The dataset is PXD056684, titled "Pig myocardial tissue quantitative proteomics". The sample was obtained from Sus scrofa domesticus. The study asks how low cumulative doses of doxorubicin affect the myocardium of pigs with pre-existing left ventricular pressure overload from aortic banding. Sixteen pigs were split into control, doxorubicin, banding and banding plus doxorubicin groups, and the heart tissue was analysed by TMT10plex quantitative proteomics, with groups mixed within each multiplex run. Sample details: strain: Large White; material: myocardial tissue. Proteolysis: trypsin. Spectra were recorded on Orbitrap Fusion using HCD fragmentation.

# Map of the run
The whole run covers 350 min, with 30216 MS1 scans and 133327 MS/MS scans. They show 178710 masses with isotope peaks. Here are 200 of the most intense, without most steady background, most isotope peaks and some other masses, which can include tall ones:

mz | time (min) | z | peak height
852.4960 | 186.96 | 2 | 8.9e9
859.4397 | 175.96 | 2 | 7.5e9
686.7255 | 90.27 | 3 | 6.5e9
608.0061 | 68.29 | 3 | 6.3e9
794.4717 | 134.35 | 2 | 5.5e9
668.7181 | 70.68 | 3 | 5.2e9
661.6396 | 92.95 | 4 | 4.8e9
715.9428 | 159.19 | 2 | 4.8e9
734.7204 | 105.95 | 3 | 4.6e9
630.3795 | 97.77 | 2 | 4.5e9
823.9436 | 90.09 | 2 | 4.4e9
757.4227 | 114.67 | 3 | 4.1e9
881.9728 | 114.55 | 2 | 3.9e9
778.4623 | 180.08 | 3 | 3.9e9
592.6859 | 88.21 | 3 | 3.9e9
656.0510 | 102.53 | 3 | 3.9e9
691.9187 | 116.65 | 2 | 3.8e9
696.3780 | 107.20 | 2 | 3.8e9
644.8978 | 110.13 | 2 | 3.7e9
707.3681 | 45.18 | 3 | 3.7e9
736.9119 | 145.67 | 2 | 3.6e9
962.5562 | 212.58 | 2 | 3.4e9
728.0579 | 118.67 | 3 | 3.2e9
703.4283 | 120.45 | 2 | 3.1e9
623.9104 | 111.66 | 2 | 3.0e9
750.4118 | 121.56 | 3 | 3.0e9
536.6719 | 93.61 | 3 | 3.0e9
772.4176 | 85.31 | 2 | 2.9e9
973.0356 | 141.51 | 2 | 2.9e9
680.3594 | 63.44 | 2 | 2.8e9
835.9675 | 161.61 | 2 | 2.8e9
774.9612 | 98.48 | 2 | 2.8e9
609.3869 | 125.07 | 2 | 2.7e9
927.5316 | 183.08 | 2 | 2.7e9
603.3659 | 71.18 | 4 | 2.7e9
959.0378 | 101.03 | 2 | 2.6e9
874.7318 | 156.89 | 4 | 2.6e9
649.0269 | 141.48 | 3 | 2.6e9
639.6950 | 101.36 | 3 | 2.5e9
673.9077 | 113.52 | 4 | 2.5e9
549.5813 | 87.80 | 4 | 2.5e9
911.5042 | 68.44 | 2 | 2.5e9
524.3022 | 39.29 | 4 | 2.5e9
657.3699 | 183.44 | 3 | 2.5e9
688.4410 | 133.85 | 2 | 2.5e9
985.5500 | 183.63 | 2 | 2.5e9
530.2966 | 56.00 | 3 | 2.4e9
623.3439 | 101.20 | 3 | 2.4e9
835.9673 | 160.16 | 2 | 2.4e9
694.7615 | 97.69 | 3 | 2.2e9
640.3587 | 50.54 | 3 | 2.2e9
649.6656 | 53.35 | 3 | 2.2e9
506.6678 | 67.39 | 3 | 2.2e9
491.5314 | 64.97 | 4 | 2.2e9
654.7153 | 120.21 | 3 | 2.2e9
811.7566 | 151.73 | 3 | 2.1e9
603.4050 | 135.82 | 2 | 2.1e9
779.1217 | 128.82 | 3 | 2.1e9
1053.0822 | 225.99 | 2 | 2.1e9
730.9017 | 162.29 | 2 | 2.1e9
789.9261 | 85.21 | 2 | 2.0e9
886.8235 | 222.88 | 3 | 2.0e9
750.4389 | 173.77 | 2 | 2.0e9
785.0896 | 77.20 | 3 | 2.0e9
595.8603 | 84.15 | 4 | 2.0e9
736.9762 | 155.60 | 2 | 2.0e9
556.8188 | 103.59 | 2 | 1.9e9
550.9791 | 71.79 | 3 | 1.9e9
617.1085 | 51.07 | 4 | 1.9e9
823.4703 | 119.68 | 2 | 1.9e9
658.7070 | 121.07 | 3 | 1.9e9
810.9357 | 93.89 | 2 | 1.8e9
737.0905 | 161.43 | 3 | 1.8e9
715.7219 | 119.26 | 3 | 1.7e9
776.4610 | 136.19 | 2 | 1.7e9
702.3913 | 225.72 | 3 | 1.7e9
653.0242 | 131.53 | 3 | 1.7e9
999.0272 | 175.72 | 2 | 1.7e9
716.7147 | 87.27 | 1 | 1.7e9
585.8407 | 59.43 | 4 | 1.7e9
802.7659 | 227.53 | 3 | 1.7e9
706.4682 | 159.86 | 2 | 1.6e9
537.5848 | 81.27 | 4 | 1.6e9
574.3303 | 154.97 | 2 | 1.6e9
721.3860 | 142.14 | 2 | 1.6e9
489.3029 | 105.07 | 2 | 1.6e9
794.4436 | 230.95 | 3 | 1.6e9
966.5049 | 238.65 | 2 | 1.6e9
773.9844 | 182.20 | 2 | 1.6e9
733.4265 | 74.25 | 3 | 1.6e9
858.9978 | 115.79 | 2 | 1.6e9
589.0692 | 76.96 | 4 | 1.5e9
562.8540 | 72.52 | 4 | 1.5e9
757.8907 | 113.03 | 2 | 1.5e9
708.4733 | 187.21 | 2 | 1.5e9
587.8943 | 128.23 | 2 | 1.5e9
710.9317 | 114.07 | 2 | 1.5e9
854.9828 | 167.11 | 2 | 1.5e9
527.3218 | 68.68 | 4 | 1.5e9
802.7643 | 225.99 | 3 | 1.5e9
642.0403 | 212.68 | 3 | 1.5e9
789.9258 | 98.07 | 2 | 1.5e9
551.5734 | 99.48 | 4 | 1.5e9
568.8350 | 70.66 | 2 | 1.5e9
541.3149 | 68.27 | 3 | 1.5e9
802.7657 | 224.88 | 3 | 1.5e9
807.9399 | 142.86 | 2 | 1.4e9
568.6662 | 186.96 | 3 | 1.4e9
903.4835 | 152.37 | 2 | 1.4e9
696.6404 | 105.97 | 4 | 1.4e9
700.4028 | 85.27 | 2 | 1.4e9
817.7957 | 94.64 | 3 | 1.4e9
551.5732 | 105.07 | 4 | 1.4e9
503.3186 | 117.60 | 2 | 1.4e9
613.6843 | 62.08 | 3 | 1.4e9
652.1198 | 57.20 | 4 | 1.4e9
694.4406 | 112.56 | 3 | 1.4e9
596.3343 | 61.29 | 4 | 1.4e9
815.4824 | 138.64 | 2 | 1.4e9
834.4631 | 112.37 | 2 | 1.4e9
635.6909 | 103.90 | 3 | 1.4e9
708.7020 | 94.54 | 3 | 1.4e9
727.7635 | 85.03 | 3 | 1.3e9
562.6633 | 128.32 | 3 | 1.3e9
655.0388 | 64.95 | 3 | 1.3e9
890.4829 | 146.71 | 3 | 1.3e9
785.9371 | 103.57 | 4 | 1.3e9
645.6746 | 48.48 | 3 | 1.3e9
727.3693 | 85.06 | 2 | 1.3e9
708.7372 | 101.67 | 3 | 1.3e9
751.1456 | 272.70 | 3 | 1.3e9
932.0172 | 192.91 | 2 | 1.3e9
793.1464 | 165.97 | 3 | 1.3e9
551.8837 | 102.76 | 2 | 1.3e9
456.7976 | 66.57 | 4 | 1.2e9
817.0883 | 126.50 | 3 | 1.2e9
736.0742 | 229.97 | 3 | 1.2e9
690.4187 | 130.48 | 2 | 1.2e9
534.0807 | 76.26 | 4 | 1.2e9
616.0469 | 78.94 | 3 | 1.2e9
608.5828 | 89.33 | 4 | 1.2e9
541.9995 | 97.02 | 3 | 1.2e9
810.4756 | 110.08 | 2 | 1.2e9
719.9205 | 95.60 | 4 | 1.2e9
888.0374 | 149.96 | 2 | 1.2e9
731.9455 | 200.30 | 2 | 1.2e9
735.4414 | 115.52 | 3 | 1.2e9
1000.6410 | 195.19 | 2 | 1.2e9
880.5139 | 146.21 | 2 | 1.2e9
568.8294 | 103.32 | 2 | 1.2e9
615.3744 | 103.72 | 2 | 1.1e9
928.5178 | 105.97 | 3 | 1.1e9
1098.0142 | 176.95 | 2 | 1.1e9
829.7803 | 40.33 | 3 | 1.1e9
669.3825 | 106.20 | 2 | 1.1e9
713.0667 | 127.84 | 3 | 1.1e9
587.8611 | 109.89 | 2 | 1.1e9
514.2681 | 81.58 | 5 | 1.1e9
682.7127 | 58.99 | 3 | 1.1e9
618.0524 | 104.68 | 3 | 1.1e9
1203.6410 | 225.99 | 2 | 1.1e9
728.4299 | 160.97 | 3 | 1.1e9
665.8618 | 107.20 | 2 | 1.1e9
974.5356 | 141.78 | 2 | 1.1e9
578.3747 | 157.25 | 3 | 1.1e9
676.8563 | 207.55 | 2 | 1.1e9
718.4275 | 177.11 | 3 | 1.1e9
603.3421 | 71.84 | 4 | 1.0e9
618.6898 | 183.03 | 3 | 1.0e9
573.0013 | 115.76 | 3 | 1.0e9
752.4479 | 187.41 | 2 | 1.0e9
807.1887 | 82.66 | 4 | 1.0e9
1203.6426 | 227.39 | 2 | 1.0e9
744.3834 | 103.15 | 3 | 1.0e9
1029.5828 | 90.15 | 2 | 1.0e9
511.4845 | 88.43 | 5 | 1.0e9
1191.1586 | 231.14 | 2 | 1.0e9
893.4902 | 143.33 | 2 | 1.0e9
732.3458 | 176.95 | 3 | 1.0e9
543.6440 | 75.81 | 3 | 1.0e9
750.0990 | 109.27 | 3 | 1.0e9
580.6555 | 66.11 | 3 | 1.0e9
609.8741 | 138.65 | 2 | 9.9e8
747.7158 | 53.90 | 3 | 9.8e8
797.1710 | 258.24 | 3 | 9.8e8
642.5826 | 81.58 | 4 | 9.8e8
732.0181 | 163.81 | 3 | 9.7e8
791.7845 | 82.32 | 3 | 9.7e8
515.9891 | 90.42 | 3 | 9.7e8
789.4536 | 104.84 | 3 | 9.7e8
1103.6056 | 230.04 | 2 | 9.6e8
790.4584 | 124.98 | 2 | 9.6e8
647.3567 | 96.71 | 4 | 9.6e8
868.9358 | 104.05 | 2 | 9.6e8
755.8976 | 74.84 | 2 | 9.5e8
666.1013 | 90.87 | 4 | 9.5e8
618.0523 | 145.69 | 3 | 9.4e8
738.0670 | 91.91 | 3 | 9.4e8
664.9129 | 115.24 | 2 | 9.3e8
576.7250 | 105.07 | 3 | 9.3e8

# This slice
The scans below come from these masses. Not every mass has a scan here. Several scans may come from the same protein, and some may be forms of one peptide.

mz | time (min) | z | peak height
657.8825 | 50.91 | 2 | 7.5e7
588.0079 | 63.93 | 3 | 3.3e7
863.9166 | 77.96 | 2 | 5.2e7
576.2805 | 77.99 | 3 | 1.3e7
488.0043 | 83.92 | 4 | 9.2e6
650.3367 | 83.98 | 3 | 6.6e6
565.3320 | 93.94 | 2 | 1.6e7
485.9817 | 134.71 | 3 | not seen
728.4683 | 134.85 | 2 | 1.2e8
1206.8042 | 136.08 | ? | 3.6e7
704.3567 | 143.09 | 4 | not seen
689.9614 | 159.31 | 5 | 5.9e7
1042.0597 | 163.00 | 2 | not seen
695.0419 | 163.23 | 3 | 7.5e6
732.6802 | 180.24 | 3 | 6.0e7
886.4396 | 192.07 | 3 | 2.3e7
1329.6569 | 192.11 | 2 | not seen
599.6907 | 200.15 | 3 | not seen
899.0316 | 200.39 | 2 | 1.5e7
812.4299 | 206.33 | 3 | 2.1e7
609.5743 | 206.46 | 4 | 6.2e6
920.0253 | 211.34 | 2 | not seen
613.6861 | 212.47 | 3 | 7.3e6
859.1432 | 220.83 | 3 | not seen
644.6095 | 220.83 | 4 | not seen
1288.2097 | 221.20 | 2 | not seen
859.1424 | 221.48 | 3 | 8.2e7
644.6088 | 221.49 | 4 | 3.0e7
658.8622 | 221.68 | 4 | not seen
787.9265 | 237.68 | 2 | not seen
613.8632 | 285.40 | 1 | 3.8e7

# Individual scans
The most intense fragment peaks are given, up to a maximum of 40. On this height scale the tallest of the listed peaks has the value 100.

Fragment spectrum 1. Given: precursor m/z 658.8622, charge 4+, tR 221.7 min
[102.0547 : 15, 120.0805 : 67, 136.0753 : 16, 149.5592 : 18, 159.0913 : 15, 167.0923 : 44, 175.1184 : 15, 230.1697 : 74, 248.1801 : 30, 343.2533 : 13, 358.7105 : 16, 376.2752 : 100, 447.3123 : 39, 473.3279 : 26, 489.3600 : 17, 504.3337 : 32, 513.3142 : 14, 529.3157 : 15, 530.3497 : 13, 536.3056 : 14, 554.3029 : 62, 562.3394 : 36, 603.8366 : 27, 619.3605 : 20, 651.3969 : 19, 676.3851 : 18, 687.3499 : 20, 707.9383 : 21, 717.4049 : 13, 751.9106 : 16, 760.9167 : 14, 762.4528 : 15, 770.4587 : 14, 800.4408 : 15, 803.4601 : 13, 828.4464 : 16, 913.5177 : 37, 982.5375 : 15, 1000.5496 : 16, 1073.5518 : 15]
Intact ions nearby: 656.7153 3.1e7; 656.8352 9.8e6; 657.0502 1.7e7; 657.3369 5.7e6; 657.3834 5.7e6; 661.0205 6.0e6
Assignment: (tmt)-DGVADILH(cam)VLNSPLEGPDQK(tmt) (confidence 75%)
Protein: ACOT2 thioesterase (A0A8D0WMV5), if the peptide is right
Annotation:
* 376.2752 = y1
* 504.3337 = y2
* 619.3605 = y3
* 358.7105 = y4^2
* 687.3499 = b5
* 800.4408 = b6
* 913.5177 = b7
* 554.3029 = b8^2
* 603.8366 = b9^2
* 717.4049 = b11^2
* 760.9167 = b12^2
* 751.9106 = b12-H2O^2
* 102.0547 = immonium E
* 230.1697 = intact tag

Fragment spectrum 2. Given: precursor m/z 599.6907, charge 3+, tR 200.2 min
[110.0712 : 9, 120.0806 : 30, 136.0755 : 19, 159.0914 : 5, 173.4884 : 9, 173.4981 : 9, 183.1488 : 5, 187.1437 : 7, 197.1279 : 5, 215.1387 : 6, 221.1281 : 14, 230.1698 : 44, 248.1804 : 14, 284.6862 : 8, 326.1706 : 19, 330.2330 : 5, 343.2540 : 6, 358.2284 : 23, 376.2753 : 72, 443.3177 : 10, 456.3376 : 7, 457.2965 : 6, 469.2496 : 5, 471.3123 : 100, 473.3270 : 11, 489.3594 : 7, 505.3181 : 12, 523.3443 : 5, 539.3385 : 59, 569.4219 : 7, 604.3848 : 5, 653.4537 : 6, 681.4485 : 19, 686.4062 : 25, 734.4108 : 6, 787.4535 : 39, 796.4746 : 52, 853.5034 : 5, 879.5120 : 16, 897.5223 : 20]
Assignment: (tmt)-GALPLDTITFYK(tmt) (confidence 99%)
Protein: Endoplasmic reticulum resident protein 29 (ERP29, F1RJM2)
Annotation:
* 376.2753 = y1
* 539.3385 = y2
* 686.4062 = y3
* 787.4535 = y4
* 358.2284 = b2
* 471.3123 = b3
* 681.4485 = b5
* 796.4746 = b6
* 897.5223 = b7
* 879.5120 = b7-H2O
* 330.2330 = a2
* 443.3177 = a3
* 653.4537 = a5
* 187.1437 = internal TI-CO
* 197.1279 = internal TI-H2O
* 215.1387 = internal TI
* 326.1706 = internal PLD
* 120.0806 = immonium F
* 136.0755 = immonium Y
* 230.1698 = intact tag

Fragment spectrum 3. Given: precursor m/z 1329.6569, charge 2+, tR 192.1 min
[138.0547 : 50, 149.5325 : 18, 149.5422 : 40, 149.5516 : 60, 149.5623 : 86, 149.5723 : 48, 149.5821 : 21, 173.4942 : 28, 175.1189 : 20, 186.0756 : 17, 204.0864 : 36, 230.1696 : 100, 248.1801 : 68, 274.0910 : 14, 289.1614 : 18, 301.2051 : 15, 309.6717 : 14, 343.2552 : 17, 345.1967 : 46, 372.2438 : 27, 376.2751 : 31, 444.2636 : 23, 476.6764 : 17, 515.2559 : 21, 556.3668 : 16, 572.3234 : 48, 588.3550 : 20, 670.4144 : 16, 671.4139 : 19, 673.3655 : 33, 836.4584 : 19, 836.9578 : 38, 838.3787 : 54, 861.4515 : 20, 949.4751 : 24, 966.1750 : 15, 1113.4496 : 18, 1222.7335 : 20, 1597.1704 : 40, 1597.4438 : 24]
Assignment: (tmt)-DVQTPFAVELEVFDGHEPEGGR with an M+1 precursor (confidence 90%)
Protein: ACOT2 thioesterase (A0A8D0WMV5)
Annotation:
* 175.1189 = y1
* 289.1614 = y3
* 515.2559 = y5
* 838.3787 = y8
* 345.1967 = b1
* 444.2636 = b2
* 572.3234 = b3
* 673.3655 = b4
* 230.1696 = intact tag

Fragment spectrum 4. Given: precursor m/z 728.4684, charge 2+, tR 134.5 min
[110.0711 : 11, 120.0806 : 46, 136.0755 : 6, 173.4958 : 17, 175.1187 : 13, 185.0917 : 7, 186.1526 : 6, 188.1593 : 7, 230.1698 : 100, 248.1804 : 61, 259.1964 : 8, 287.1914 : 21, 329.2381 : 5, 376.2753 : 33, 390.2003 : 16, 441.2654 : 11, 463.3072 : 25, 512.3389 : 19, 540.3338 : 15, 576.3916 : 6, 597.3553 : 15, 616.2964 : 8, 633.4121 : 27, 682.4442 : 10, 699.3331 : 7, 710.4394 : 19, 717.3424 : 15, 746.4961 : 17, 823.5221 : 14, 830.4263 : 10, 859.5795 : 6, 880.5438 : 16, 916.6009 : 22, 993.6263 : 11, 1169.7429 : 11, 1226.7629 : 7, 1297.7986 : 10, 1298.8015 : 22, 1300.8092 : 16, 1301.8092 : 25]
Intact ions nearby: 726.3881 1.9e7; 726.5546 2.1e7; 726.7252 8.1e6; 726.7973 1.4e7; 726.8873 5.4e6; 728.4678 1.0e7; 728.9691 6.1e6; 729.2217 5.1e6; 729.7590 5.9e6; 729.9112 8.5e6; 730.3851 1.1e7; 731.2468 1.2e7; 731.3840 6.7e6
Assignment: (tmt)-GPGVGLLGISK(tmt) (confidence 99%)
Protein: ACOT2 thioesterase (A0A8D0WMV5)
Annotation:
* 376.2753 = y1
* 463.3072 = y2
* 576.3916 = y3
* 633.4121 = y4
* 746.4961 = y5
* 859.5795 = y6
* 916.6009 = y7
* 1169.7429 = y10
* 287.1914 = b1
* 441.2654 = b3
* 540.3338 = b4
* 597.3553 = b5
* 710.4394 = b6
* 823.5221 = b7
* 880.5438 = b8
* 993.6263 = b9
* 259.1964 = a1
* 512.3389 = a4
* 682.4442 = a6
* 230.1698 = intact tag

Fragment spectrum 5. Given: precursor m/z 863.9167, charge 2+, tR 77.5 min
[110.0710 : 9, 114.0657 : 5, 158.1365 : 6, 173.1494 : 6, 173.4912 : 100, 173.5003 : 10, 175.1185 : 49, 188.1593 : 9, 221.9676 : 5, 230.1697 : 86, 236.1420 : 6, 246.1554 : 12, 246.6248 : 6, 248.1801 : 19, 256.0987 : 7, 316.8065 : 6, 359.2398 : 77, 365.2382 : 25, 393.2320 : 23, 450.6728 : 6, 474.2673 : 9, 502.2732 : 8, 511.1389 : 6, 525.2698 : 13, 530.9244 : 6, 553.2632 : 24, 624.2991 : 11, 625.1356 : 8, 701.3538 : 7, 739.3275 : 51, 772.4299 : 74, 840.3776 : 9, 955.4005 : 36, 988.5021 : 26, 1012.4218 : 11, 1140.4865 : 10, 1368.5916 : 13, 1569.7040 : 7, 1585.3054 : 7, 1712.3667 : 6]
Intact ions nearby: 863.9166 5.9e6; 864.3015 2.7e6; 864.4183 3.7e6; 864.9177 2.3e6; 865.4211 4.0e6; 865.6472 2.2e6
Assignment: (tmt)-YC(cam)ADTDGQLDLAR (confidence 99%)
Protein: ACOT2 thioesterase (A0A8D0WMV5)
Annotation:
* 175.1185 = y1
* 246.1554 = y2
* 359.2398 = y3
* 474.2673 = y4
* 772.4299 = y7
* 988.5021 = y9
* 393.2320 = b1
* 553.2632 = b2
* 624.2991 = b3
* 739.3275 = b4
* 840.3776 = b5
* 955.4005 = b6
* 1012.4218 = b7
* 1140.4865 = b8
* 1368.5916 = b10
* 365.2382 = a1
* 525.2698 = a2
* 230.1697 = intact tag

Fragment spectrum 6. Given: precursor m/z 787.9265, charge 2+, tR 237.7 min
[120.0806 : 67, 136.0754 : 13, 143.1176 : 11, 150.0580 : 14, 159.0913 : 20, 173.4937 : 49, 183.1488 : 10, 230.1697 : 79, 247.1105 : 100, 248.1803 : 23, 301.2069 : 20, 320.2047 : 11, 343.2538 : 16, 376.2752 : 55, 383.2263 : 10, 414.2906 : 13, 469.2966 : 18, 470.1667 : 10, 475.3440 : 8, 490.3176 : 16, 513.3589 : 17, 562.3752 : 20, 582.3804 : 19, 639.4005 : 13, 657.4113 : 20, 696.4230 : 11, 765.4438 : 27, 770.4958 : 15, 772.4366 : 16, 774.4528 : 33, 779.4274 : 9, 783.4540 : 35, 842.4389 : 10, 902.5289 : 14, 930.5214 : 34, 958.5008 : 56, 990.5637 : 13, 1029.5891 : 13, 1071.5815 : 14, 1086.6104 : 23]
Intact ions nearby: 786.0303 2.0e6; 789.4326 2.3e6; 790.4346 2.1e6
Assignment: (tmt)-APALGGSFVGLEPM (confidence 99%)
Protein: ACOT2 thioesterase (A0A8D0WMV5)
Annotation:
* 150.0580 = y1
* 247.1105 = y2
* 301.2069 = b1
* 469.2966 = b3
* 582.3804 = b4
* 639.4005 = b5
* 696.4230 = b6
* 783.4540 = b7
* 930.5214 = b8
* 1029.5891 = b9
* 1086.6104 = b10
* 765.4438 = b7-H2O
* 902.5289 = a8
* 120.0806 = immonium F
* 230.1697 = intact tag

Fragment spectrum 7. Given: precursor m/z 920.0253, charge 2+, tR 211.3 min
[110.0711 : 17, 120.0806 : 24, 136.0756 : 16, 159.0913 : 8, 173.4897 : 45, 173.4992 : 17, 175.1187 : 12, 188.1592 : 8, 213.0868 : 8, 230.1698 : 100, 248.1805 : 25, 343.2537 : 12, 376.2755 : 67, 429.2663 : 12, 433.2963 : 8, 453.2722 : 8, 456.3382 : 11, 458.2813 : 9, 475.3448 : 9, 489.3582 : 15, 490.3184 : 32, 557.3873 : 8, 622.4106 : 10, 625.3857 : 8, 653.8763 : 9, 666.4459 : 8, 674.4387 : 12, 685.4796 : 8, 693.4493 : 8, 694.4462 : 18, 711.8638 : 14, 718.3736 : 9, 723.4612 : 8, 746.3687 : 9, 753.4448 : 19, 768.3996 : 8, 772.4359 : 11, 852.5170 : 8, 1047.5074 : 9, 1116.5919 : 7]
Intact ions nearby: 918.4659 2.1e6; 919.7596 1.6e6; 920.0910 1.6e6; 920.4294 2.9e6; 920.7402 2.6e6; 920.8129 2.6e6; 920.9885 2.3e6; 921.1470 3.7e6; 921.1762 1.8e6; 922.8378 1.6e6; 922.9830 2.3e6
Assignment: (tmt)-GGELC(cam)LSVASFLK(tmt) (confidence 90%)
Protein: ACOT2 thioesterase (A0A8D0WMV5)
Annotation:
* 376.2755 = y1
* 489.3582 = y2
* 723.4612 = y4
* 746.3687 = b5
* 1116.5919 = b9
* 718.3736 = a5
* 120.0806 = immonium F
* 230.1698 = intact tag
Apparently also in the isolation window: (tmt)-AQPVQVAEGSEPDSFWEALGGK(tmt) [z=3] - b2 429.2663, y2 433.2963, y3 490.3184, b4 625.3857, y5 674.4387, b5 753.4448, b6 852.5170

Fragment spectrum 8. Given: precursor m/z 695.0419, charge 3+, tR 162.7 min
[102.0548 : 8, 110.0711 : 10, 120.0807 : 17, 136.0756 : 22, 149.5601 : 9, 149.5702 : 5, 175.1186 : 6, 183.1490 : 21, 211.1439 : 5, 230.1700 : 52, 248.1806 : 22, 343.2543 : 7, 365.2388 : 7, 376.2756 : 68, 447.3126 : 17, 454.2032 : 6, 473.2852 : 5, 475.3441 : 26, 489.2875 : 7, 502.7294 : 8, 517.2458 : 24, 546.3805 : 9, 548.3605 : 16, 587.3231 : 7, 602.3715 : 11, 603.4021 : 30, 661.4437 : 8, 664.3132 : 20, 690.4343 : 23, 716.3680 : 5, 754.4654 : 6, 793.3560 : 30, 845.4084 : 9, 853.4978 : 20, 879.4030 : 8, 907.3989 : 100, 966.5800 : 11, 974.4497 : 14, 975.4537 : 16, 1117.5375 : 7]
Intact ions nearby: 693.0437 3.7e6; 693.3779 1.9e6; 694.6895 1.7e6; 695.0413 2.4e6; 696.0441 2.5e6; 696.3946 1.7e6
Assignment: (tmt)-DGDFENPILYSGAVK(tmt) (confidence 99%)
Protein: Endoplasmic reticulum resident protein 29 (ERP29, F1RJM2)
Annotation:
* 376.2756 = y1
* 475.3441 = y2
* 546.3805 = y3
* 603.4021 = y4
* 690.4343 = y5
* 853.4978 = y6
* 966.5800 = y7
* 517.2458 = b3
* 664.3132 = b4
* 793.3560 = b5
* 907.3989 = b6
* 1117.5375 = b8
* 879.4030 = a6
* 183.1490 = internal PI-CO
* 211.1439 = internal PI
* 102.0548 = immonium E
* 120.0807 = immonium F
* 136.0756 = immonium Y
* 230.1700 = intact tag
Apparently also in the isolation window: (tmt)-LEDEEEMNAELTAK(tmt) [z=3] - y2 447.3126, y3 548.3605, b3 587.3231, y4 661.4437, b4 716.3680, b5 845.4084, b6 974.4497

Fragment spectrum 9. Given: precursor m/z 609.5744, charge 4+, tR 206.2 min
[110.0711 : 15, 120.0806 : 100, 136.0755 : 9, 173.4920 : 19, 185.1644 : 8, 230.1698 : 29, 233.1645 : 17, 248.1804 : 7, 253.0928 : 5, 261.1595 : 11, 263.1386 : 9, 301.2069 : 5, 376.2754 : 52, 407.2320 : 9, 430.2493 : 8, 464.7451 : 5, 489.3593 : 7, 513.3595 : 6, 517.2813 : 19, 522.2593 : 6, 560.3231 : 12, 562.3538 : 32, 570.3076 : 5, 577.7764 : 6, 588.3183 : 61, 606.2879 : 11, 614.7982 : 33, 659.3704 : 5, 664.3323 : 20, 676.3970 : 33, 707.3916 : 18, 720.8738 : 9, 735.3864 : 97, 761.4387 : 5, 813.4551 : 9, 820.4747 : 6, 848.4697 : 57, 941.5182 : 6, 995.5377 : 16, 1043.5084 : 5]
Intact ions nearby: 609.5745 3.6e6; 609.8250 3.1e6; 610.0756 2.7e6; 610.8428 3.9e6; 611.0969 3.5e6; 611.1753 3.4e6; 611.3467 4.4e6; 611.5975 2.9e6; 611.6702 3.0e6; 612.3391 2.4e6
Assignment: (tmt)-AESAFLFLVGQDDHNWK(tmt) (confidence 99%)
Protein: ACOT2 thioesterase (A0A8D0WMV5)
Annotation:
* 376.2754 = y1
* 562.3538 = y2
* 676.3970 = y3
* 813.4551 = y4
* 407.2320 = y4^2
* 464.7451 = y5^2
* 1043.5084 = y6
* 522.2593 = y6^2
* 614.7982 = y8^2
* 664.3323 = y9^2
* 720.8738 = y10^2
* 301.2069 = b1
* 430.2493 = b2
* 517.2813 = b3
* 588.3183 = b4
* 735.3864 = b5
* 848.4697 = b6
* 995.5377 = b7
* 659.3704 = y3-NH3
* 577.7764 = y7-NH3^2
* 606.2879 = y8-NH3^2
* 570.3076 = b4-H2O
* 560.3231 = a4
* 707.3916 = a5
* 820.4747 = a6
* 233.1645 = internal FL-CO
* 253.0928 = internal DH
* 261.1595 = internal FL
* 110.0711 = immonium H
* 120.0806 = immonium F
* 230.1698 = intact tag

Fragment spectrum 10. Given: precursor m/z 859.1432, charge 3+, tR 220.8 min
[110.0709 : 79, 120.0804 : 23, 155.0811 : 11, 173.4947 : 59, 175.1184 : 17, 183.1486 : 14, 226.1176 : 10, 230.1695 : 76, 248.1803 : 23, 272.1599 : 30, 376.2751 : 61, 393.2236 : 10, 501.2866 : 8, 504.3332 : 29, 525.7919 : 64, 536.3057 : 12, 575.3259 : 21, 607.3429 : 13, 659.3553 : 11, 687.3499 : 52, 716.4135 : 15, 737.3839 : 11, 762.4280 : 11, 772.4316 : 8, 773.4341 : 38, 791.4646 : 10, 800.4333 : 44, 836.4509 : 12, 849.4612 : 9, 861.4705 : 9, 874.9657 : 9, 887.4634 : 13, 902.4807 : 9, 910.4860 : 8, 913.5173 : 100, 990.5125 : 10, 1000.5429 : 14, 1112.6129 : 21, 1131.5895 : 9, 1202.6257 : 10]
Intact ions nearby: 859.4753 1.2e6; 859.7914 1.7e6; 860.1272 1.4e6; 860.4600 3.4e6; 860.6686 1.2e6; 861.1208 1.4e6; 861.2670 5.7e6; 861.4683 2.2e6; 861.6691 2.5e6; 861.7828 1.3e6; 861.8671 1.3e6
Assignment: (tmt)-DGVADILHVLNSPLEGPDQK(tmt) (confidence 99%)
Protein: ACOT2 thioesterase (A0A8D0WMV5)
Annotation:
* 376.2751 = y1
* 504.3332 = y2
* 716.4135 = y4
* 773.4341 = y5
* 902.4807 = y6
* 1112.6129 = y8
* 501.2866 = b3
* 687.3499 = b5
* 800.4333 = b6
* 913.5173 = b7
* 525.7919 = b8^2
* 575.3259 = b9^2
* 659.3553 = a5
* 155.0811 = internal GP
* 110.0709 = immonium H
* 230.1695 = intact tag

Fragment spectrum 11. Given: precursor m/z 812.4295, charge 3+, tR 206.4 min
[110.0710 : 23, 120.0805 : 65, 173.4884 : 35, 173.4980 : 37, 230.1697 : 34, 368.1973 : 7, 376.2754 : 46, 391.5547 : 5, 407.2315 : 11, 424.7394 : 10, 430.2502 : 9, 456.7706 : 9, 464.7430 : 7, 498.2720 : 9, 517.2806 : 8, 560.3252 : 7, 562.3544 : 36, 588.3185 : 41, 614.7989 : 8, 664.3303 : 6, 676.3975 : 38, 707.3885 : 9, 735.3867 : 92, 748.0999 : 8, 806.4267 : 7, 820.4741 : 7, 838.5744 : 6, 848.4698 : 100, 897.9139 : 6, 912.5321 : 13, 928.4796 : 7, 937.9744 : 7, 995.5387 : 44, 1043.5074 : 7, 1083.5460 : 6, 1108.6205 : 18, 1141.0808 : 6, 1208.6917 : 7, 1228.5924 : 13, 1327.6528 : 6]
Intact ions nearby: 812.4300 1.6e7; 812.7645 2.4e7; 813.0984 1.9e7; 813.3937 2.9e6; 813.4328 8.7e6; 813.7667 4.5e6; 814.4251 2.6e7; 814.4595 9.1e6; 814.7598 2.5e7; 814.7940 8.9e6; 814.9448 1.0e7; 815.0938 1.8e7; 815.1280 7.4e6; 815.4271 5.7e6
The same neutral mass as scan 9, at another charge and at about the same time. Shared peaks include that scan's y1, y2, y3, y4^2, y5^2, y6, y8^2 and y9^2.
Assignment: (tmt)-AESAFLFLVGQDDHNWK(tmt) (confidence 99%)
Protein: ACOT2 thioesterase (A0A8D0WMV5)
Annotation:
* 376.2754 = y1
* 562.3544 = y2
* 676.3975 = y3
* 407.2315 = y4^2
* 928.4796 = y5
* 464.7430 = y5^2
* 1043.5074 = y6
* 1228.5924 = y8
* 614.7989 = y8^2
* 1327.6528 = y9
* 664.3303 = y9^2
* 430.2502 = b2
* 517.2806 = b3
* 588.3185 = b4
* 735.3867 = b5
* 848.4698 = b6
* 995.5387 = b7
* 1108.6205 = b8
* 560.3252 = a4
* 707.3885 = a5
* 820.4741 = a6
* 806.4267 = precursor-H2O^3
* 110.0710 = immonium H
* 120.0805 = immonium F
* 230.1697 = intact tag

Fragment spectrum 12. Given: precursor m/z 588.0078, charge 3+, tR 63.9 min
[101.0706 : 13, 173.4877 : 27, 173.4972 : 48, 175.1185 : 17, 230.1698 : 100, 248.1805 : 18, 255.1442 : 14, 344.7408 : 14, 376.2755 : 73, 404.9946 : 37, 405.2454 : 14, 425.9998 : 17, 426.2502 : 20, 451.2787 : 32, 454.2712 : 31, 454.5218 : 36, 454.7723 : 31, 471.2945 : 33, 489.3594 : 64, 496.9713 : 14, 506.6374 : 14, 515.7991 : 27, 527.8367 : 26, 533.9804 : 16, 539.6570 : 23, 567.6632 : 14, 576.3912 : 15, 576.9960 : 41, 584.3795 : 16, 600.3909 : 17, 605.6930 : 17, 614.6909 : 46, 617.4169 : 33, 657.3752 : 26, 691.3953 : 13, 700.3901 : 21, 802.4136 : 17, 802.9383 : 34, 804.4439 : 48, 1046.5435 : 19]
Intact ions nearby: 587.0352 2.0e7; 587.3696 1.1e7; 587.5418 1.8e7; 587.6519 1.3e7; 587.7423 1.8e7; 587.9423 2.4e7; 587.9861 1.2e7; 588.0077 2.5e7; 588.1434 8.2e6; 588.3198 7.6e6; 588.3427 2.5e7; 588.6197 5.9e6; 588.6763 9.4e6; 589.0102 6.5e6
Assignment: (tmt)-EK(tmt)PQIIC(cam)YPR (confidence 90%)
Protein: ACOT2 thioesterase (A0A8D0WMV5)
Annotation:
* 175.1185 = y1
* 1046.5435 = y8
* 471.2945 = b4^2
* 527.8367 = b5^2
* 584.3795 = b6^2
* 255.1442 = y2-NH3
* 101.0706 = immonium Q
* 230.1698 = intact tag

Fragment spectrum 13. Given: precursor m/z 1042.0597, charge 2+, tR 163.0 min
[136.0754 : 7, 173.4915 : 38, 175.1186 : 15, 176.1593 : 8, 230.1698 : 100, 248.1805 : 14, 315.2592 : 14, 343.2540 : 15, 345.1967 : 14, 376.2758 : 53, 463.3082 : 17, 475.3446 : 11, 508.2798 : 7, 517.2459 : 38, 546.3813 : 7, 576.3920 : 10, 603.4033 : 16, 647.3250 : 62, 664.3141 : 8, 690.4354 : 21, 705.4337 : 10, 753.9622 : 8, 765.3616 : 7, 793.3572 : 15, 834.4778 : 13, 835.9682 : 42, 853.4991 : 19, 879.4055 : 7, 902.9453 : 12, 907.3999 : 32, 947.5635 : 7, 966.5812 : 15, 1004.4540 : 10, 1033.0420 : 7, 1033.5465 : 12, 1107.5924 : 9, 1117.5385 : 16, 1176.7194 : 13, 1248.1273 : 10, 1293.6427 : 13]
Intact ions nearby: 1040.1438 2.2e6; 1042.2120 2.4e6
Same neutral mass as scan 8, in a different charge state and at about the same time. Recurring here: scan 8's b8, y1, y2, y3, y4, y5, y6 and y7.
Assignment: (tmt)-DGDFENPILYSGAVK(tmt) (confidence 99%)
Protein: Endoplasmic reticulum resident protein 29 (ERP29, F1RJM2)
Annotation:
* 376.2758 = y1
* 475.3446 = y2
* 546.3813 = y3
* 603.4033 = y4
* 690.4354 = y5
* 853.4991 = y6
* 966.5812 = y7
* 1176.7194 = y9
* 345.1967 = b1
* 517.2459 = b3
* 664.3141 = b4
* 793.3572 = b5
* 907.3999 = b6
* 1004.4540 = b7
* 1117.5385 = b8
* 765.3616 = a5
* 879.4055 = a6
* 1033.5465 = precursor-NH3^2
* 136.0754 = immonium Y
* 230.1698 = intact tag
Apparently also in the isolation window: (tmt)-REFPAGQYDPQTGAGLVC(cam)IEELSK(tmt) [z=3] - y2 463.3082, y3 576.3920, y4 705.4337, y5 834.4778, y6 947.5635, y7 1107.5924, b9 1293.6427

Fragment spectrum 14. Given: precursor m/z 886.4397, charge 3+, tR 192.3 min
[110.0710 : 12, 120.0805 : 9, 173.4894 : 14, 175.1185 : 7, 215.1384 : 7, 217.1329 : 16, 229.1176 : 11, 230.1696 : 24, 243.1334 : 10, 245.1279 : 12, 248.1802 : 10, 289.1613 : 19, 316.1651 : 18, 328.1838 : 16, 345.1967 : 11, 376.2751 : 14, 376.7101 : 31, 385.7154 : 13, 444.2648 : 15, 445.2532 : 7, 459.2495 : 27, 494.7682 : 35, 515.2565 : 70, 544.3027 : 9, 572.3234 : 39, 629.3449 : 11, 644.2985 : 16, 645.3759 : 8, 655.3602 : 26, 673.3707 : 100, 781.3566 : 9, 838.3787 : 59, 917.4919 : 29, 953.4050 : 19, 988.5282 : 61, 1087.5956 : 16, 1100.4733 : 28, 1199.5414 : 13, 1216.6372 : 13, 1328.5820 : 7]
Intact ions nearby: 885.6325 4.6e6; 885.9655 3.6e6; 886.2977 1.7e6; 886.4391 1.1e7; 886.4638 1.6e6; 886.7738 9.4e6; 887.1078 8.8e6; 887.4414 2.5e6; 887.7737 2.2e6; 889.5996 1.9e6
Assignment: (tmt)-DVQTPFAVELEVFDGHEPEGGR (confidence 99%)
Protein: ACOT2 thioesterase (A0A8D0WMV5)
Annotation:
* 175.1185 = y1
* 289.1613 = y3
* 515.2565 = y5
* 644.2985 = y6
* 781.3566 = y7
* 838.3787 = y8
* 953.4050 = y9
* 1100.4733 = y10
* 1199.5414 = y11
* 1328.5820 = y12
* 345.1967 = b1
* 444.2648 = b2
* 572.3234 = b3
* 673.3707 = b4
* 917.4919 = b6
* 988.5282 = b7
* 1087.5956 = b8
* 1216.6372 = b9
* 655.3602 = b4-H2O
* 645.3759 = a4
* 215.1384 = internal EL-CO
* 217.1329 = internal PF-CO
* 229.1176 = internal VE
* 243.1334 = internal EL
* 245.1279 = internal PF
* 316.1651 = internal PFA
* 110.0710 = immonium H
* 120.0805 = immonium F
* 230.1696 = intact tag

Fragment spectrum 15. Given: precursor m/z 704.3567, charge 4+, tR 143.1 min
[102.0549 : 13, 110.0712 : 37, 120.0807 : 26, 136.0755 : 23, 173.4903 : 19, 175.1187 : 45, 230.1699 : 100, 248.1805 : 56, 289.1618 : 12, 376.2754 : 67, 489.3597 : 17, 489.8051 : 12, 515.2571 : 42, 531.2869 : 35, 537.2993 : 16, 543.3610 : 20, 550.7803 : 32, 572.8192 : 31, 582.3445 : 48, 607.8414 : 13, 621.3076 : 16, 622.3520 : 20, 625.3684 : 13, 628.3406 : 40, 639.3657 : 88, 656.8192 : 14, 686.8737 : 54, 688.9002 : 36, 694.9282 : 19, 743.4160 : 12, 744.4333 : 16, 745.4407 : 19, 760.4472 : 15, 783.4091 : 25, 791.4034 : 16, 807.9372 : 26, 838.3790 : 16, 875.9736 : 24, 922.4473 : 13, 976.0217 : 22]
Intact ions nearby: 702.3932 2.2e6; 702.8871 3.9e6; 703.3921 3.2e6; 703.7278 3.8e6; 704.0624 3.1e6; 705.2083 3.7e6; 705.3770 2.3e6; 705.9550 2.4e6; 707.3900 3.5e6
Assignment: (tmt)-RDVQTPFAVELEVFDGHEPEGGR with an M+1 precursor (confidence 90%)
Protein: ACOT2 thioesterase (A0A8D0WMV5)
Annotation:
* 175.1187 = y1
* 289.1618 = y3
* 515.2571 = y5
* 838.3790 = y8
* 537.2993 = b7^2
* 572.8192 = b8^2
* 622.3520 = b9^2
* 686.8737 = b10^2
* 743.4160 = b11^2
* 807.9372 = b12^2
* 102.0549 = immonium E
* 110.0712 = immonium H
* 120.0807 = immonium F
* 230.1699 = intact tag

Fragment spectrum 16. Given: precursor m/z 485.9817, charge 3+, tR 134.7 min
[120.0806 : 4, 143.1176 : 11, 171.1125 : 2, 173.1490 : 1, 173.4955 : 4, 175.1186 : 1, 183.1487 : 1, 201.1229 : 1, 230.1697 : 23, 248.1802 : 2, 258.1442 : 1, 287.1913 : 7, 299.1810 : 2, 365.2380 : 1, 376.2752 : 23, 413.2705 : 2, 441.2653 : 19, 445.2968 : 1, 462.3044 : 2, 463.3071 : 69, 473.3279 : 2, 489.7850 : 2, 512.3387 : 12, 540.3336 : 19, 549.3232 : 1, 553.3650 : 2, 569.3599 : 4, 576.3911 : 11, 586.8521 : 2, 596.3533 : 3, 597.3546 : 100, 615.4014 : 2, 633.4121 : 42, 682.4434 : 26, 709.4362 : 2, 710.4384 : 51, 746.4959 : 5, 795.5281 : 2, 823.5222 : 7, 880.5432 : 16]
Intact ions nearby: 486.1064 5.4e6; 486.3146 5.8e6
Same neutral mass as scan 4, in a different charge state and at about the same time. Recurring here: scan 4's b6, b7, b8, y1, y2, y3, y4 and y5.
Assignment: (tmt)-GPGVGLLGISK(tmt) (confidence 99%)
Protein: ACOT2 thioesterase (A0A8D0WMV5)
Annotation:
* 376.2752 = y1
* 463.3071 = y2
* 576.3911 = y3
* 633.4121 = y4
* 746.4959 = y5
* 287.1913 = b1
* 441.2653 = b3
* 540.3336 = b4
* 597.3546 = b5
* 710.4384 = b6
* 823.5222 = b7
* 880.5432 = b8
* 445.2968 = y2-H2O
* 615.4014 = y4-H2O
* 365.2380 = y5-NH3^2
* 413.2705 = a3
* 512.3387 = a4
* 569.3599 = a5
* 682.4434 = a6
* 795.5281 = a7
* 143.1176 = internal GL-CO
* 171.1125 = internal GL
* 201.1229 = internal IS
* 258.1442 = internal GIS
* 230.1697 = intact tag

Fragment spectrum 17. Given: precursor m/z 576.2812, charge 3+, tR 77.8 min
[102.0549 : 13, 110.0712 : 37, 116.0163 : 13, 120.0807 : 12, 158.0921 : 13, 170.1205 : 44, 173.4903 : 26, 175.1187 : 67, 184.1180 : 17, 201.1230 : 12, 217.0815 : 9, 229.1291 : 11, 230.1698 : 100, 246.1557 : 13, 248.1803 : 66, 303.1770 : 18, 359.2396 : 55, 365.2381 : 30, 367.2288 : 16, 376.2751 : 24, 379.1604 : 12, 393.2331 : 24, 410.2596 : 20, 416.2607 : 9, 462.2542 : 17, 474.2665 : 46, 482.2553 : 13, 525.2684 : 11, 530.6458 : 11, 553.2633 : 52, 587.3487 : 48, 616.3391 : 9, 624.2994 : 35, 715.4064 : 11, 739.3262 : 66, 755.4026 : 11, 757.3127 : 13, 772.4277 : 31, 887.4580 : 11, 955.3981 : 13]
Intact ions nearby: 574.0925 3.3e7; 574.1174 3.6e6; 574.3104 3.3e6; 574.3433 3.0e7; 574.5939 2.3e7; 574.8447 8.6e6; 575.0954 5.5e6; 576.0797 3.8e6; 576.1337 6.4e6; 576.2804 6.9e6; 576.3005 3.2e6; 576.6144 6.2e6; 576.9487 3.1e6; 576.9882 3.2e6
The same neutral mass as scan 5, at another charge and at about the same time. Recurring here: that scan's b3, b4, b6, y1, y2, y3, y4 and y7.
Assignment: (tmt)-YC(cam)ADTDGQLDLAR (confidence 99%)
Protein: ACOT2 thioesterase (A0A8D0WMV5)
Annotation:
* 175.1187 = y1
* 246.1557 = y2
* 359.2396 = y3
* 474.2665 = y4
* 587.3487 = y5
* 715.4064 = y6
* 772.4277 = y7
* 887.4580 = y8
* 393.2331 = b1
* 553.2633 = b2
* 624.2994 = b3
* 739.3262 = b4
* 955.3981 = b6
* 158.0921 = y1-NH3
* 229.1291 = y2-NH3
* 755.4026 = y7-NH3
* 365.2381 = a1
* 525.2684 = a2
* 217.0815 = internal DT
* 230.1698 = intact tag

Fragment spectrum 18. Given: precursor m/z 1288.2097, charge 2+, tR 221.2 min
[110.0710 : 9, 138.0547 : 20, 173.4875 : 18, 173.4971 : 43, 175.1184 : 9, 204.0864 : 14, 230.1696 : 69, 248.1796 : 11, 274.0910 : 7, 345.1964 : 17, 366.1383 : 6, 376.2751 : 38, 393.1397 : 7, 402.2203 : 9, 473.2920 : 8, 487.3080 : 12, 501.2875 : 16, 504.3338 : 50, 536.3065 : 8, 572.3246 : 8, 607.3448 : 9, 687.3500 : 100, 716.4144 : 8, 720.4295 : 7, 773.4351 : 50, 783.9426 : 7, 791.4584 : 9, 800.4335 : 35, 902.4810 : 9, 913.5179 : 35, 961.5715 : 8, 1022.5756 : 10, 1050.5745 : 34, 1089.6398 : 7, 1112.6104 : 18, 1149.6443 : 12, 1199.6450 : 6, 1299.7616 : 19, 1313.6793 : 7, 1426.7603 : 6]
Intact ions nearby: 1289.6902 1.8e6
The same neutral mass as scan 10, in a different charge state and at about the same time. Recurring here: scan 10's b6, b7, y1, y2, y4, y5, y6 and y8.
Assignment: (tmt)-DGVADILHVLNSPLEGPDQK(tmt) (confidence 99%)
Protein: ACOT2 thioesterase (A0A8D0WMV5)
Annotation:
* 376.2751 = y1
* 504.3338 = y2
* 716.4144 = y4
* 773.4351 = y5
* 902.4810 = y6
* 1112.6104 = y8
* 1199.6450 = y9
* 1313.6793 = y10
* 1426.7603 = y11
* 345.1964 = b1
* 402.2203 = b2
* 501.2875 = b3
* 572.3246 = b4
* 687.3500 = b5
* 800.4335 = b6
* 913.5179 = b7
* 1050.5745 = b8
* 1149.6443 = b9
* 487.3080 = y2-NH3
* 473.2920 = a3
* 1022.5756 = a8
* 110.0710 = immonium H
* 230.1696 = intact tag

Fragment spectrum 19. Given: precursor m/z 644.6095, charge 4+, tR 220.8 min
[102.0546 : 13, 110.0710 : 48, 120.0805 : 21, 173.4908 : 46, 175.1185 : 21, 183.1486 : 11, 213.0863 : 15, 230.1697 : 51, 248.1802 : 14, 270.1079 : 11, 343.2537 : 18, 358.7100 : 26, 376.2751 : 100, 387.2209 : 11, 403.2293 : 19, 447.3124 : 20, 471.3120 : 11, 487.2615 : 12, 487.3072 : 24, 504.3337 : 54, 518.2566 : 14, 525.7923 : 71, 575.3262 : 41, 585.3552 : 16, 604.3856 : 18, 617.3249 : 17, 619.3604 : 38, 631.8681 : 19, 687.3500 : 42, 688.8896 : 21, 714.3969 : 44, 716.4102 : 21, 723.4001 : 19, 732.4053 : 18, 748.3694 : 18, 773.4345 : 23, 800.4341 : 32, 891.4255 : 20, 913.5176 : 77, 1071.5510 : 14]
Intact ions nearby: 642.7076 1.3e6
Same neutral mass as scan 10, in a different charge state and at about the same time. The peaks in common include that scan's b6, b7, b8^2, b9^2, y1, y2, y4 and y5.
Assignment: (tmt)-DGVADILHVLNSPLEGPDQK(tmt) (confidence 99%)
Protein: ACOT2 thioesterase (A0A8D0WMV5)
Annotation:
* 376.2751 = y1
* 504.3337 = y2
* 619.3604 = y3
* 716.4102 = y4
* 358.7100 = y4^2
* 773.4345 = y5
* 387.2209 = y5^2
* 687.3500 = b5
* 800.4341 = b6
* 913.5176 = b7
* 525.7923 = b8^2
* 575.3262 = b9^2
* 631.8681 = b10^2
* 688.8896 = b11^2
* 732.4053 = b12^2
* 487.3072 = y2-NH3
* 723.4001 = b12-H2O^2
* 213.0863 = internal PD
* 270.1079 = internal GPD
* 102.0546 = immonium E
* 110.0710 = immonium H
* 230.1697 = intact tag

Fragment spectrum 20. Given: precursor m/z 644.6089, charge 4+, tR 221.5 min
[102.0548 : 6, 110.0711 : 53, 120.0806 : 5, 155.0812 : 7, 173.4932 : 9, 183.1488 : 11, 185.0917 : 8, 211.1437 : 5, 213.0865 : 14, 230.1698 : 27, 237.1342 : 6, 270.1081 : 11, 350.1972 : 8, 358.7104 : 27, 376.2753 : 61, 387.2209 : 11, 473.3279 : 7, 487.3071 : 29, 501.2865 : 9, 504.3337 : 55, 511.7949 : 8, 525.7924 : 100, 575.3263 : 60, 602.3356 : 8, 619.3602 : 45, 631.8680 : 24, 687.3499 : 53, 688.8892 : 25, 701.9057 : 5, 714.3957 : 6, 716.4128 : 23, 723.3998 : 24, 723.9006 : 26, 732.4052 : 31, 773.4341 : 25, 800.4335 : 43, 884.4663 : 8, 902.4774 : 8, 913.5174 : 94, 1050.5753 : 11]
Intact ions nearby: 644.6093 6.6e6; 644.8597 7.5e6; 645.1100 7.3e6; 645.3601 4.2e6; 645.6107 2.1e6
The same neutral mass as scan 10, in a different charge state. Shared peaks include that scan's b7, b8^2, b9^2, y1, y2, y4, y5 and y6.
Assignment: (tmt)-DGVADILHVLNSPLEGPDQK(tmt) (confidence 99%)
Protein: ACOT2 thioesterase (A0A8D0WMV5)
Annotation:
* 376.2753 = y1
* 504.3337 = y2
* 619.3602 = y3
* 716.4128 = y4
* 358.7104 = y4^2
* 773.4341 = y5
* 387.2209 = y5^2
* 902.4774 = y6
* 501.2865 = b3
* 687.3499 = b5
* 800.4335 = b6
* 913.5174 = b7
* 1050.5753 = b8
* 525.7924 = b8^2
* 575.3263 = b9^2
* 631.8680 = b10^2
* 688.8892 = b11^2
* 732.4052 = b12^2
* 487.3071 = y2-NH3
* 602.3356 = y3-NH3
* 350.1972 = y4-NH3^2
* 884.4663 = y6-H2O
* 723.3998 = b12-H2O^2
* 155.0812 = internal GP
* 183.1488 = internal PL-CO
* 185.0917 = internal SP
* 211.1437 = internal PL
* 213.0865 = internal PD
* 237.1342 = internal HV
* 270.1081 = internal GPD
* 102.0548 = immonium E
* 110.0711 = immonium H
* 230.1698 = intact tag
* 723.9006 = b12-H2O^2 isotope

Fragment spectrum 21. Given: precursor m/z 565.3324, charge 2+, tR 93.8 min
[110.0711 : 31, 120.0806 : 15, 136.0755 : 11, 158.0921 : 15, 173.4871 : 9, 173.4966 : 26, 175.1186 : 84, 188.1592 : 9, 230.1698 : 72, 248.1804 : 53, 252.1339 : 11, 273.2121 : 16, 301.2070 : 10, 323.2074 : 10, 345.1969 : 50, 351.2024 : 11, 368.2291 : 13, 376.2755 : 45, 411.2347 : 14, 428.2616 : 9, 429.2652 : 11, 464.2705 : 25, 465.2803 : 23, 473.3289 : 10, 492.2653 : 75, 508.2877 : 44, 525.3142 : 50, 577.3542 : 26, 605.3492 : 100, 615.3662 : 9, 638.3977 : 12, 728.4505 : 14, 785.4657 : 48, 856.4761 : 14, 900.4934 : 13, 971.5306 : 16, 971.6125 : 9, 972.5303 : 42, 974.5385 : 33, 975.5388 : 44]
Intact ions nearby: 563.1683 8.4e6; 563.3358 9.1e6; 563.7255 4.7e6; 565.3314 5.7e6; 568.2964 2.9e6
Assignment: (tmt)-DFLPPGVR (confidence 99%)
Protein: ACOT2 thioesterase (A0A8D0WMV5)
Annotation:
* 175.1186 = y1
* 428.2616 = y4
* 525.3142 = y5
* 638.3977 = y6
* 785.4657 = y7
* 345.1969 = b1
* 492.2653 = b2
* 605.3492 = b3
* 856.4761 = b6
* 158.0921 = y1-NH3
* 411.2347 = y4-NH3
* 508.2877 = y5-NH3
* 464.2705 = a2
* 577.3542 = a3
* 252.1339 = internal PPG
* 351.2024 = internal PPGV
* 120.0806 = immonium F
* 230.1698 = intact tag

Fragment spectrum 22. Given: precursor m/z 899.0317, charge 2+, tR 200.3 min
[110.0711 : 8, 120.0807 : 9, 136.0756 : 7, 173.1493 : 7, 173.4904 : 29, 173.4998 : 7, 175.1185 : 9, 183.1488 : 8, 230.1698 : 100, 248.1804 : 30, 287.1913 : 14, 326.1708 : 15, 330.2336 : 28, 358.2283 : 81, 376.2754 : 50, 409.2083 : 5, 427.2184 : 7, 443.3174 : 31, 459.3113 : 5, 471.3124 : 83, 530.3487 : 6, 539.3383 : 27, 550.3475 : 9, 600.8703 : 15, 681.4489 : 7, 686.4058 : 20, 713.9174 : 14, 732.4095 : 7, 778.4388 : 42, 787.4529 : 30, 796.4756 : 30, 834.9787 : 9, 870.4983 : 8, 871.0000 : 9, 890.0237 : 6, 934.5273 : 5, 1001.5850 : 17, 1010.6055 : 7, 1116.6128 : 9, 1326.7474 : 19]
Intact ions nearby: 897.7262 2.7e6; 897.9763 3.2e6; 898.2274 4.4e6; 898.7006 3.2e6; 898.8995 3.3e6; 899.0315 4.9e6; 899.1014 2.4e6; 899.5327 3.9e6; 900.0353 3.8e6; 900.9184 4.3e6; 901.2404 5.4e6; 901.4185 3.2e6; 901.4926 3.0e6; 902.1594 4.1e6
The same neutral mass as scan 2, at another charge and at about the same time. The peaks in common include that scan's b2, b3, b5, b6, y1, y2, y3 and y4.
Assignment: (tmt)-GALPLDTITFYK(tmt) (confidence 99%)
Protein: Endoplasmic reticulum resident protein 29 (ERP29, F1RJM2)
Annotation:
* 376.2754 = y1
* 539.3383 = y2
* 686.4058 = y3
* 787.4529 = y4
* 1001.5850 = y6
* 1116.6128 = y7
* 1326.7474 = y9
* 287.1913 = b1
* 358.2283 = b2
* 471.3124 = b3
* 681.4489 = b5
* 796.4756 = b6
* 1010.6055 = b8
* 330.2336 = a2
* 443.3174 = a3
* 890.0237 = precursor-H2O^2
* 326.1708 = internal PLD
* 427.2184 = internal PLDT
* 120.0807 = immonium F
* 136.0756 = immonium Y
* 230.1698 = intact tag

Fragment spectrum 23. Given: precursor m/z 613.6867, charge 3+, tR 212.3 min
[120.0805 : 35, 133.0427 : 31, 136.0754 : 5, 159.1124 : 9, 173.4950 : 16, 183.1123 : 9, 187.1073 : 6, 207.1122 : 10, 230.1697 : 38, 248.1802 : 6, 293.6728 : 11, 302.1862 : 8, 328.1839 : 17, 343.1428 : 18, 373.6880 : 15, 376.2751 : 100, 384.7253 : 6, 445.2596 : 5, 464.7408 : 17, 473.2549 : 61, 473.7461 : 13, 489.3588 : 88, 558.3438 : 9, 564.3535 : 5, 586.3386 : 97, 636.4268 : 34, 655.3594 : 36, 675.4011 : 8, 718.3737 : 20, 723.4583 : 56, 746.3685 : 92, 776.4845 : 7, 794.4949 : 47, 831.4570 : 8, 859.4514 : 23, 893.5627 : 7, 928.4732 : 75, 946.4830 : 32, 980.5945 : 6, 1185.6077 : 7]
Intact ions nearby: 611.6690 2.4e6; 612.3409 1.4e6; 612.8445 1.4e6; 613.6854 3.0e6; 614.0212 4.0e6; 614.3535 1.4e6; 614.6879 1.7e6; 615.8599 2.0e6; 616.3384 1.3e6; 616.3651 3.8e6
Same neutral mass as scan 7, in a different charge state. The peaks in common include that scan's b5, y1, y2 and y4.
Assignment: (tmt)-GGELC(cam)LSVASFLK(tmt) (confidence 99%)
Protein: ACOT2 thioesterase (A0A8D0WMV5)
Annotation:
* 376.2751 = y1
* 489.3588 = y2
* 636.4268 = y3
* 723.4583 = y4
* 794.4949 = y5
* 893.5627 = y6
* 980.5945 = y7
* 473.2549 = b3
* 586.3386 = b4
* 746.3685 = b5
* 859.4514 = b6
* 946.4830 = b7
* 776.4845 = y5-H2O
* 928.4732 = b7-H2O
* 1185.6077 = b10-H2O
* 445.2596 = a3
* 558.3438 = a4
* 718.3737 = a5
* 831.4570 = a6
* 159.1124 = internal SV-CO
* 187.1073 = internal SV
* 120.0805 = immonium F
* 133.0427 = immonium C(cam)
* 230.1697 = intact tag

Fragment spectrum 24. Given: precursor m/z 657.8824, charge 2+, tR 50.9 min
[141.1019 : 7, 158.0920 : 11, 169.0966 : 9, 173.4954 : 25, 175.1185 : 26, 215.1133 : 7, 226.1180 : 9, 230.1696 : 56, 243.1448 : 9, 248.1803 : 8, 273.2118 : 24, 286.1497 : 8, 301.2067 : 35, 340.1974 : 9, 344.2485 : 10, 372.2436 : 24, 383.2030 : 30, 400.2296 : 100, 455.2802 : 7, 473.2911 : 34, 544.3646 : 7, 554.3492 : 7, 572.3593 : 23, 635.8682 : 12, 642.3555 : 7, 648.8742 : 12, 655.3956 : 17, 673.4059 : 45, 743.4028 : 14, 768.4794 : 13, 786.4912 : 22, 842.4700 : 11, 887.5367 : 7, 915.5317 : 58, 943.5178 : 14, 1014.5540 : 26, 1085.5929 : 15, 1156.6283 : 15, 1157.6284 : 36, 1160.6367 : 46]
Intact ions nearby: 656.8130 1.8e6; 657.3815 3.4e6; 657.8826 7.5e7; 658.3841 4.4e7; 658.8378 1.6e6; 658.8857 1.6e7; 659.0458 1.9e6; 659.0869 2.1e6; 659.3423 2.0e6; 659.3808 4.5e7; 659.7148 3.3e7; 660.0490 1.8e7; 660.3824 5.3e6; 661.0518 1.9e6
Assignment: (tmt)-AATVTLEPAGR (confidence 99%)
Protein: ACOT2 thioesterase (A0A8D0WMV5)
Annotation:
* 175.1185 = y1
* 400.2296 = y4
* 642.3555 = y6
* 743.4028 = y7
* 842.4700 = y8
* 943.5178 = y9
* 1014.5540 = y10
* 301.2067 = b1
* 372.2436 = b2
* 473.2911 = b3
* 572.3593 = b4
* 673.4059 = b5
* 786.4912 = b6
* 915.5317 = b7
* 158.0920 = y1-NH3
* 215.1133 = y2-NH3
* 286.1497 = y3-NH3
* 383.2030 = y4-NH3
* 455.2802 = b3-H2O
* 554.3492 = b4-H2O
* 655.3956 = b5-H2O
* 768.4794 = b6-H2O
* 273.2118 = a1
* 344.2485 = a2
* 544.3646 = a4
* 887.5367 = a7
* 648.8742 = precursor-H2O^2
* 141.1019 = internal PA-CO
* 169.0966 = internal PA
* 226.1180 = internal PAG
* 230.1696 = intact tag

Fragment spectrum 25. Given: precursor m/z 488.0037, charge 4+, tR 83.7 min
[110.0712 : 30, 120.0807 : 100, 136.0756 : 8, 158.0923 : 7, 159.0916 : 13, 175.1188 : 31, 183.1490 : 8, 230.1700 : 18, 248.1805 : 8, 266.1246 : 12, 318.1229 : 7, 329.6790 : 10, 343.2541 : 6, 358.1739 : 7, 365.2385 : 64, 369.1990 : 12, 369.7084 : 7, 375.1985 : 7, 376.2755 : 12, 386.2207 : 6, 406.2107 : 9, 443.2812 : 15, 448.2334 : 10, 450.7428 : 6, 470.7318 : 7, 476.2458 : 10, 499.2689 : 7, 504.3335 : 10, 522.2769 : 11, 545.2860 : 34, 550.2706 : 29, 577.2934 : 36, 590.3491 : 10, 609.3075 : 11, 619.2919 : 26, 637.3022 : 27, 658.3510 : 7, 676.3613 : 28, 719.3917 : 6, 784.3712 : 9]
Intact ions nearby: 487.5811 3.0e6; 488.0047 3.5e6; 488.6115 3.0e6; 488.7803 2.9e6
Assignment: (tmt)-AGHYIEPPYFPLC(cam)R (confidence 99%)
Protein: ACOT2 thioesterase (A0A8D0WMV5)
Annotation:
* 175.1188 = y1
* 448.2334 = y3
* 545.2860 = y4
* 550.2706 = y13^3
* 658.3510 = b4
* 329.6790 = b4^2
* 386.2207 = b5^2
* 450.7428 = b6^2
* 499.2689 = b7^2
* 158.0923 = y1-NH3
* 318.1229 = y2-NH3
* 358.1739 = internal PPY
* 110.0712 = immonium H
* 120.0807 = immonium F
* 136.0756 = immonium Y
* 230.1700 = intact tag

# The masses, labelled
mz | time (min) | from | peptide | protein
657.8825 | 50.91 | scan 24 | (tmt)-AATVTLEPAGR | ACOT2 thioesterase (A0A8D0WMV5)
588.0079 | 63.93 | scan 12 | (tmt)-EK(tmt)PQIIC(cam)YPR | ACOT2 thioesterase (A0A8D0WMV5)
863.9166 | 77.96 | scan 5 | (tmt)-YC(cam)ADTDGQLDLAR | ACOT2 thioesterase (A0A8D0WMV5)
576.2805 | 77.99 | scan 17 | (tmt)-YC(cam)ADTDGQLDLAR | ACOT2 thioesterase (A0A8D0WMV5)
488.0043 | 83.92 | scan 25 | (tmt)-AGHYIEPPYFPLC(cam)R | ACOT2 thioesterase (A0A8D0WMV5)
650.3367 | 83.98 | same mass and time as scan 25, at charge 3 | (tmt)-AGHYIEPPYFPLC(cam)R | ACOT2 thioesterase (A0A8D0WMV5)
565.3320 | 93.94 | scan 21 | (tmt)-DFLPPGVR | ACOT2 thioesterase (A0A8D0WMV5)
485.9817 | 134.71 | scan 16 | (tmt)-GPGVGLLGISK(tmt) | ACOT2 thioesterase (A0A8D0WMV5)
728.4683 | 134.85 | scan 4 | (tmt)-GPGVGLLGISK(tmt) | ACOT2 thioesterase (A0A8D0WMV5)
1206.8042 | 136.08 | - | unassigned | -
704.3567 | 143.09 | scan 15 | (tmt)-RDVQTPFAVELEVFDGHEPEGGR with an M+1 precursor | ACOT2 thioesterase (A0A8D0WMV5)
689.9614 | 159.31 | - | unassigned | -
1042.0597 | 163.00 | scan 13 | (tmt)-DGDFENPILYSGAVK(tmt) | ERP29
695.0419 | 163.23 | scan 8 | (tmt)-DGDFENPILYSGAVK(tmt) | ERP29
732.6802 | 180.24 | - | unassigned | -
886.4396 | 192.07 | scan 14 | (tmt)-DVQTPFAVELEVFDGHEPEGGR | ACOT2 thioesterase (A0A8D0WMV5)
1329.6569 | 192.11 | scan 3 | (tmt)-DVQTPFAVELEVFDGHEPEGGR with an M+1 precursor | ACOT2 thioesterase (A0A8D0WMV5)
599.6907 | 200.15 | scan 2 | (tmt)-GALPLDTITFYK(tmt) | ERP29
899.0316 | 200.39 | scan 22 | (tmt)-GALPLDTITFYK(tmt) | ERP29
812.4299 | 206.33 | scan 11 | (tmt)-AESAFLFLVGQDDHNWK(tmt) | ACOT2 thioesterase (A0A8D0WMV5)
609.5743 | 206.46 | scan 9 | (tmt)-AESAFLFLVGQDDHNWK(tmt) | ACOT2 thioesterase (A0A8D0WMV5)
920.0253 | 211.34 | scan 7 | (tmt)-GGELC(cam)LSVASFLK(tmt) | ACOT2 thioesterase (A0A8D0WMV5)
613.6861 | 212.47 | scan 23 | (tmt)-GGELC(cam)LSVASFLK(tmt) | ACOT2 thioesterase (A0A8D0WMV5)
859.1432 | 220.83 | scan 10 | (tmt)-DGVADILHVLNSPLEGPDQK(tmt) | ACOT2 thioesterase (A0A8D0WMV5)
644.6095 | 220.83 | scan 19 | (tmt)-DGVADILHVLNSPLEGPDQK(tmt) | ACOT2 thioesterase (A0A8D0WMV5)
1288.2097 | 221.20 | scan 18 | (tmt)-DGVADILHVLNSPLEGPDQK(tmt) | ACOT2 thioesterase (A0A8D0WMV5)
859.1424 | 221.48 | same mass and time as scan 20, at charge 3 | (tmt)-DGVADILHVLNSPLEGPDQK(tmt) | ACOT2 thioesterase (A0A8D0WMV5)
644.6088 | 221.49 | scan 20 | (tmt)-DGVADILHVLNSPLEGPDQK(tmt) | ACOT2 thioesterase (A0A8D0WMV5)
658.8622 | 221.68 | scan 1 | (tmt)-DGVADILH(cam)VLNSPLEGPDQK(tmt) (uncertain) | ACOT2 thioesterase (A0A8D0WMV5), if the peptide is right
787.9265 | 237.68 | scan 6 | (tmt)-APALGGSFVGLEPM | ACOT2 thioesterase (A0A8D0WMV5)
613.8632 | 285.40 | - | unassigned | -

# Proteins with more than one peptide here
- Scans 2, 8, 13 and 22: 2 peptides of Endoplasmic reticulum resident protein 29 (ERP29, F1RJM2). These scans cover residues 37-48 and 123-137 of its 261 residues.
- Scans 3, 4, 5, 6, 7, 9, 10, 11, 12, 14, 15, 16, 17, 18, 19, 20, 21, 23, 24 and 25: 12 peptides of ACOT2 thioesterase (A0A8D0WMV5). These scans cover residues 67-77, 117-143, 161-183, 193-200, 288-311, 352-371, 379-395 and 413-436 of its 486 residues. Scan 1 may belong here too.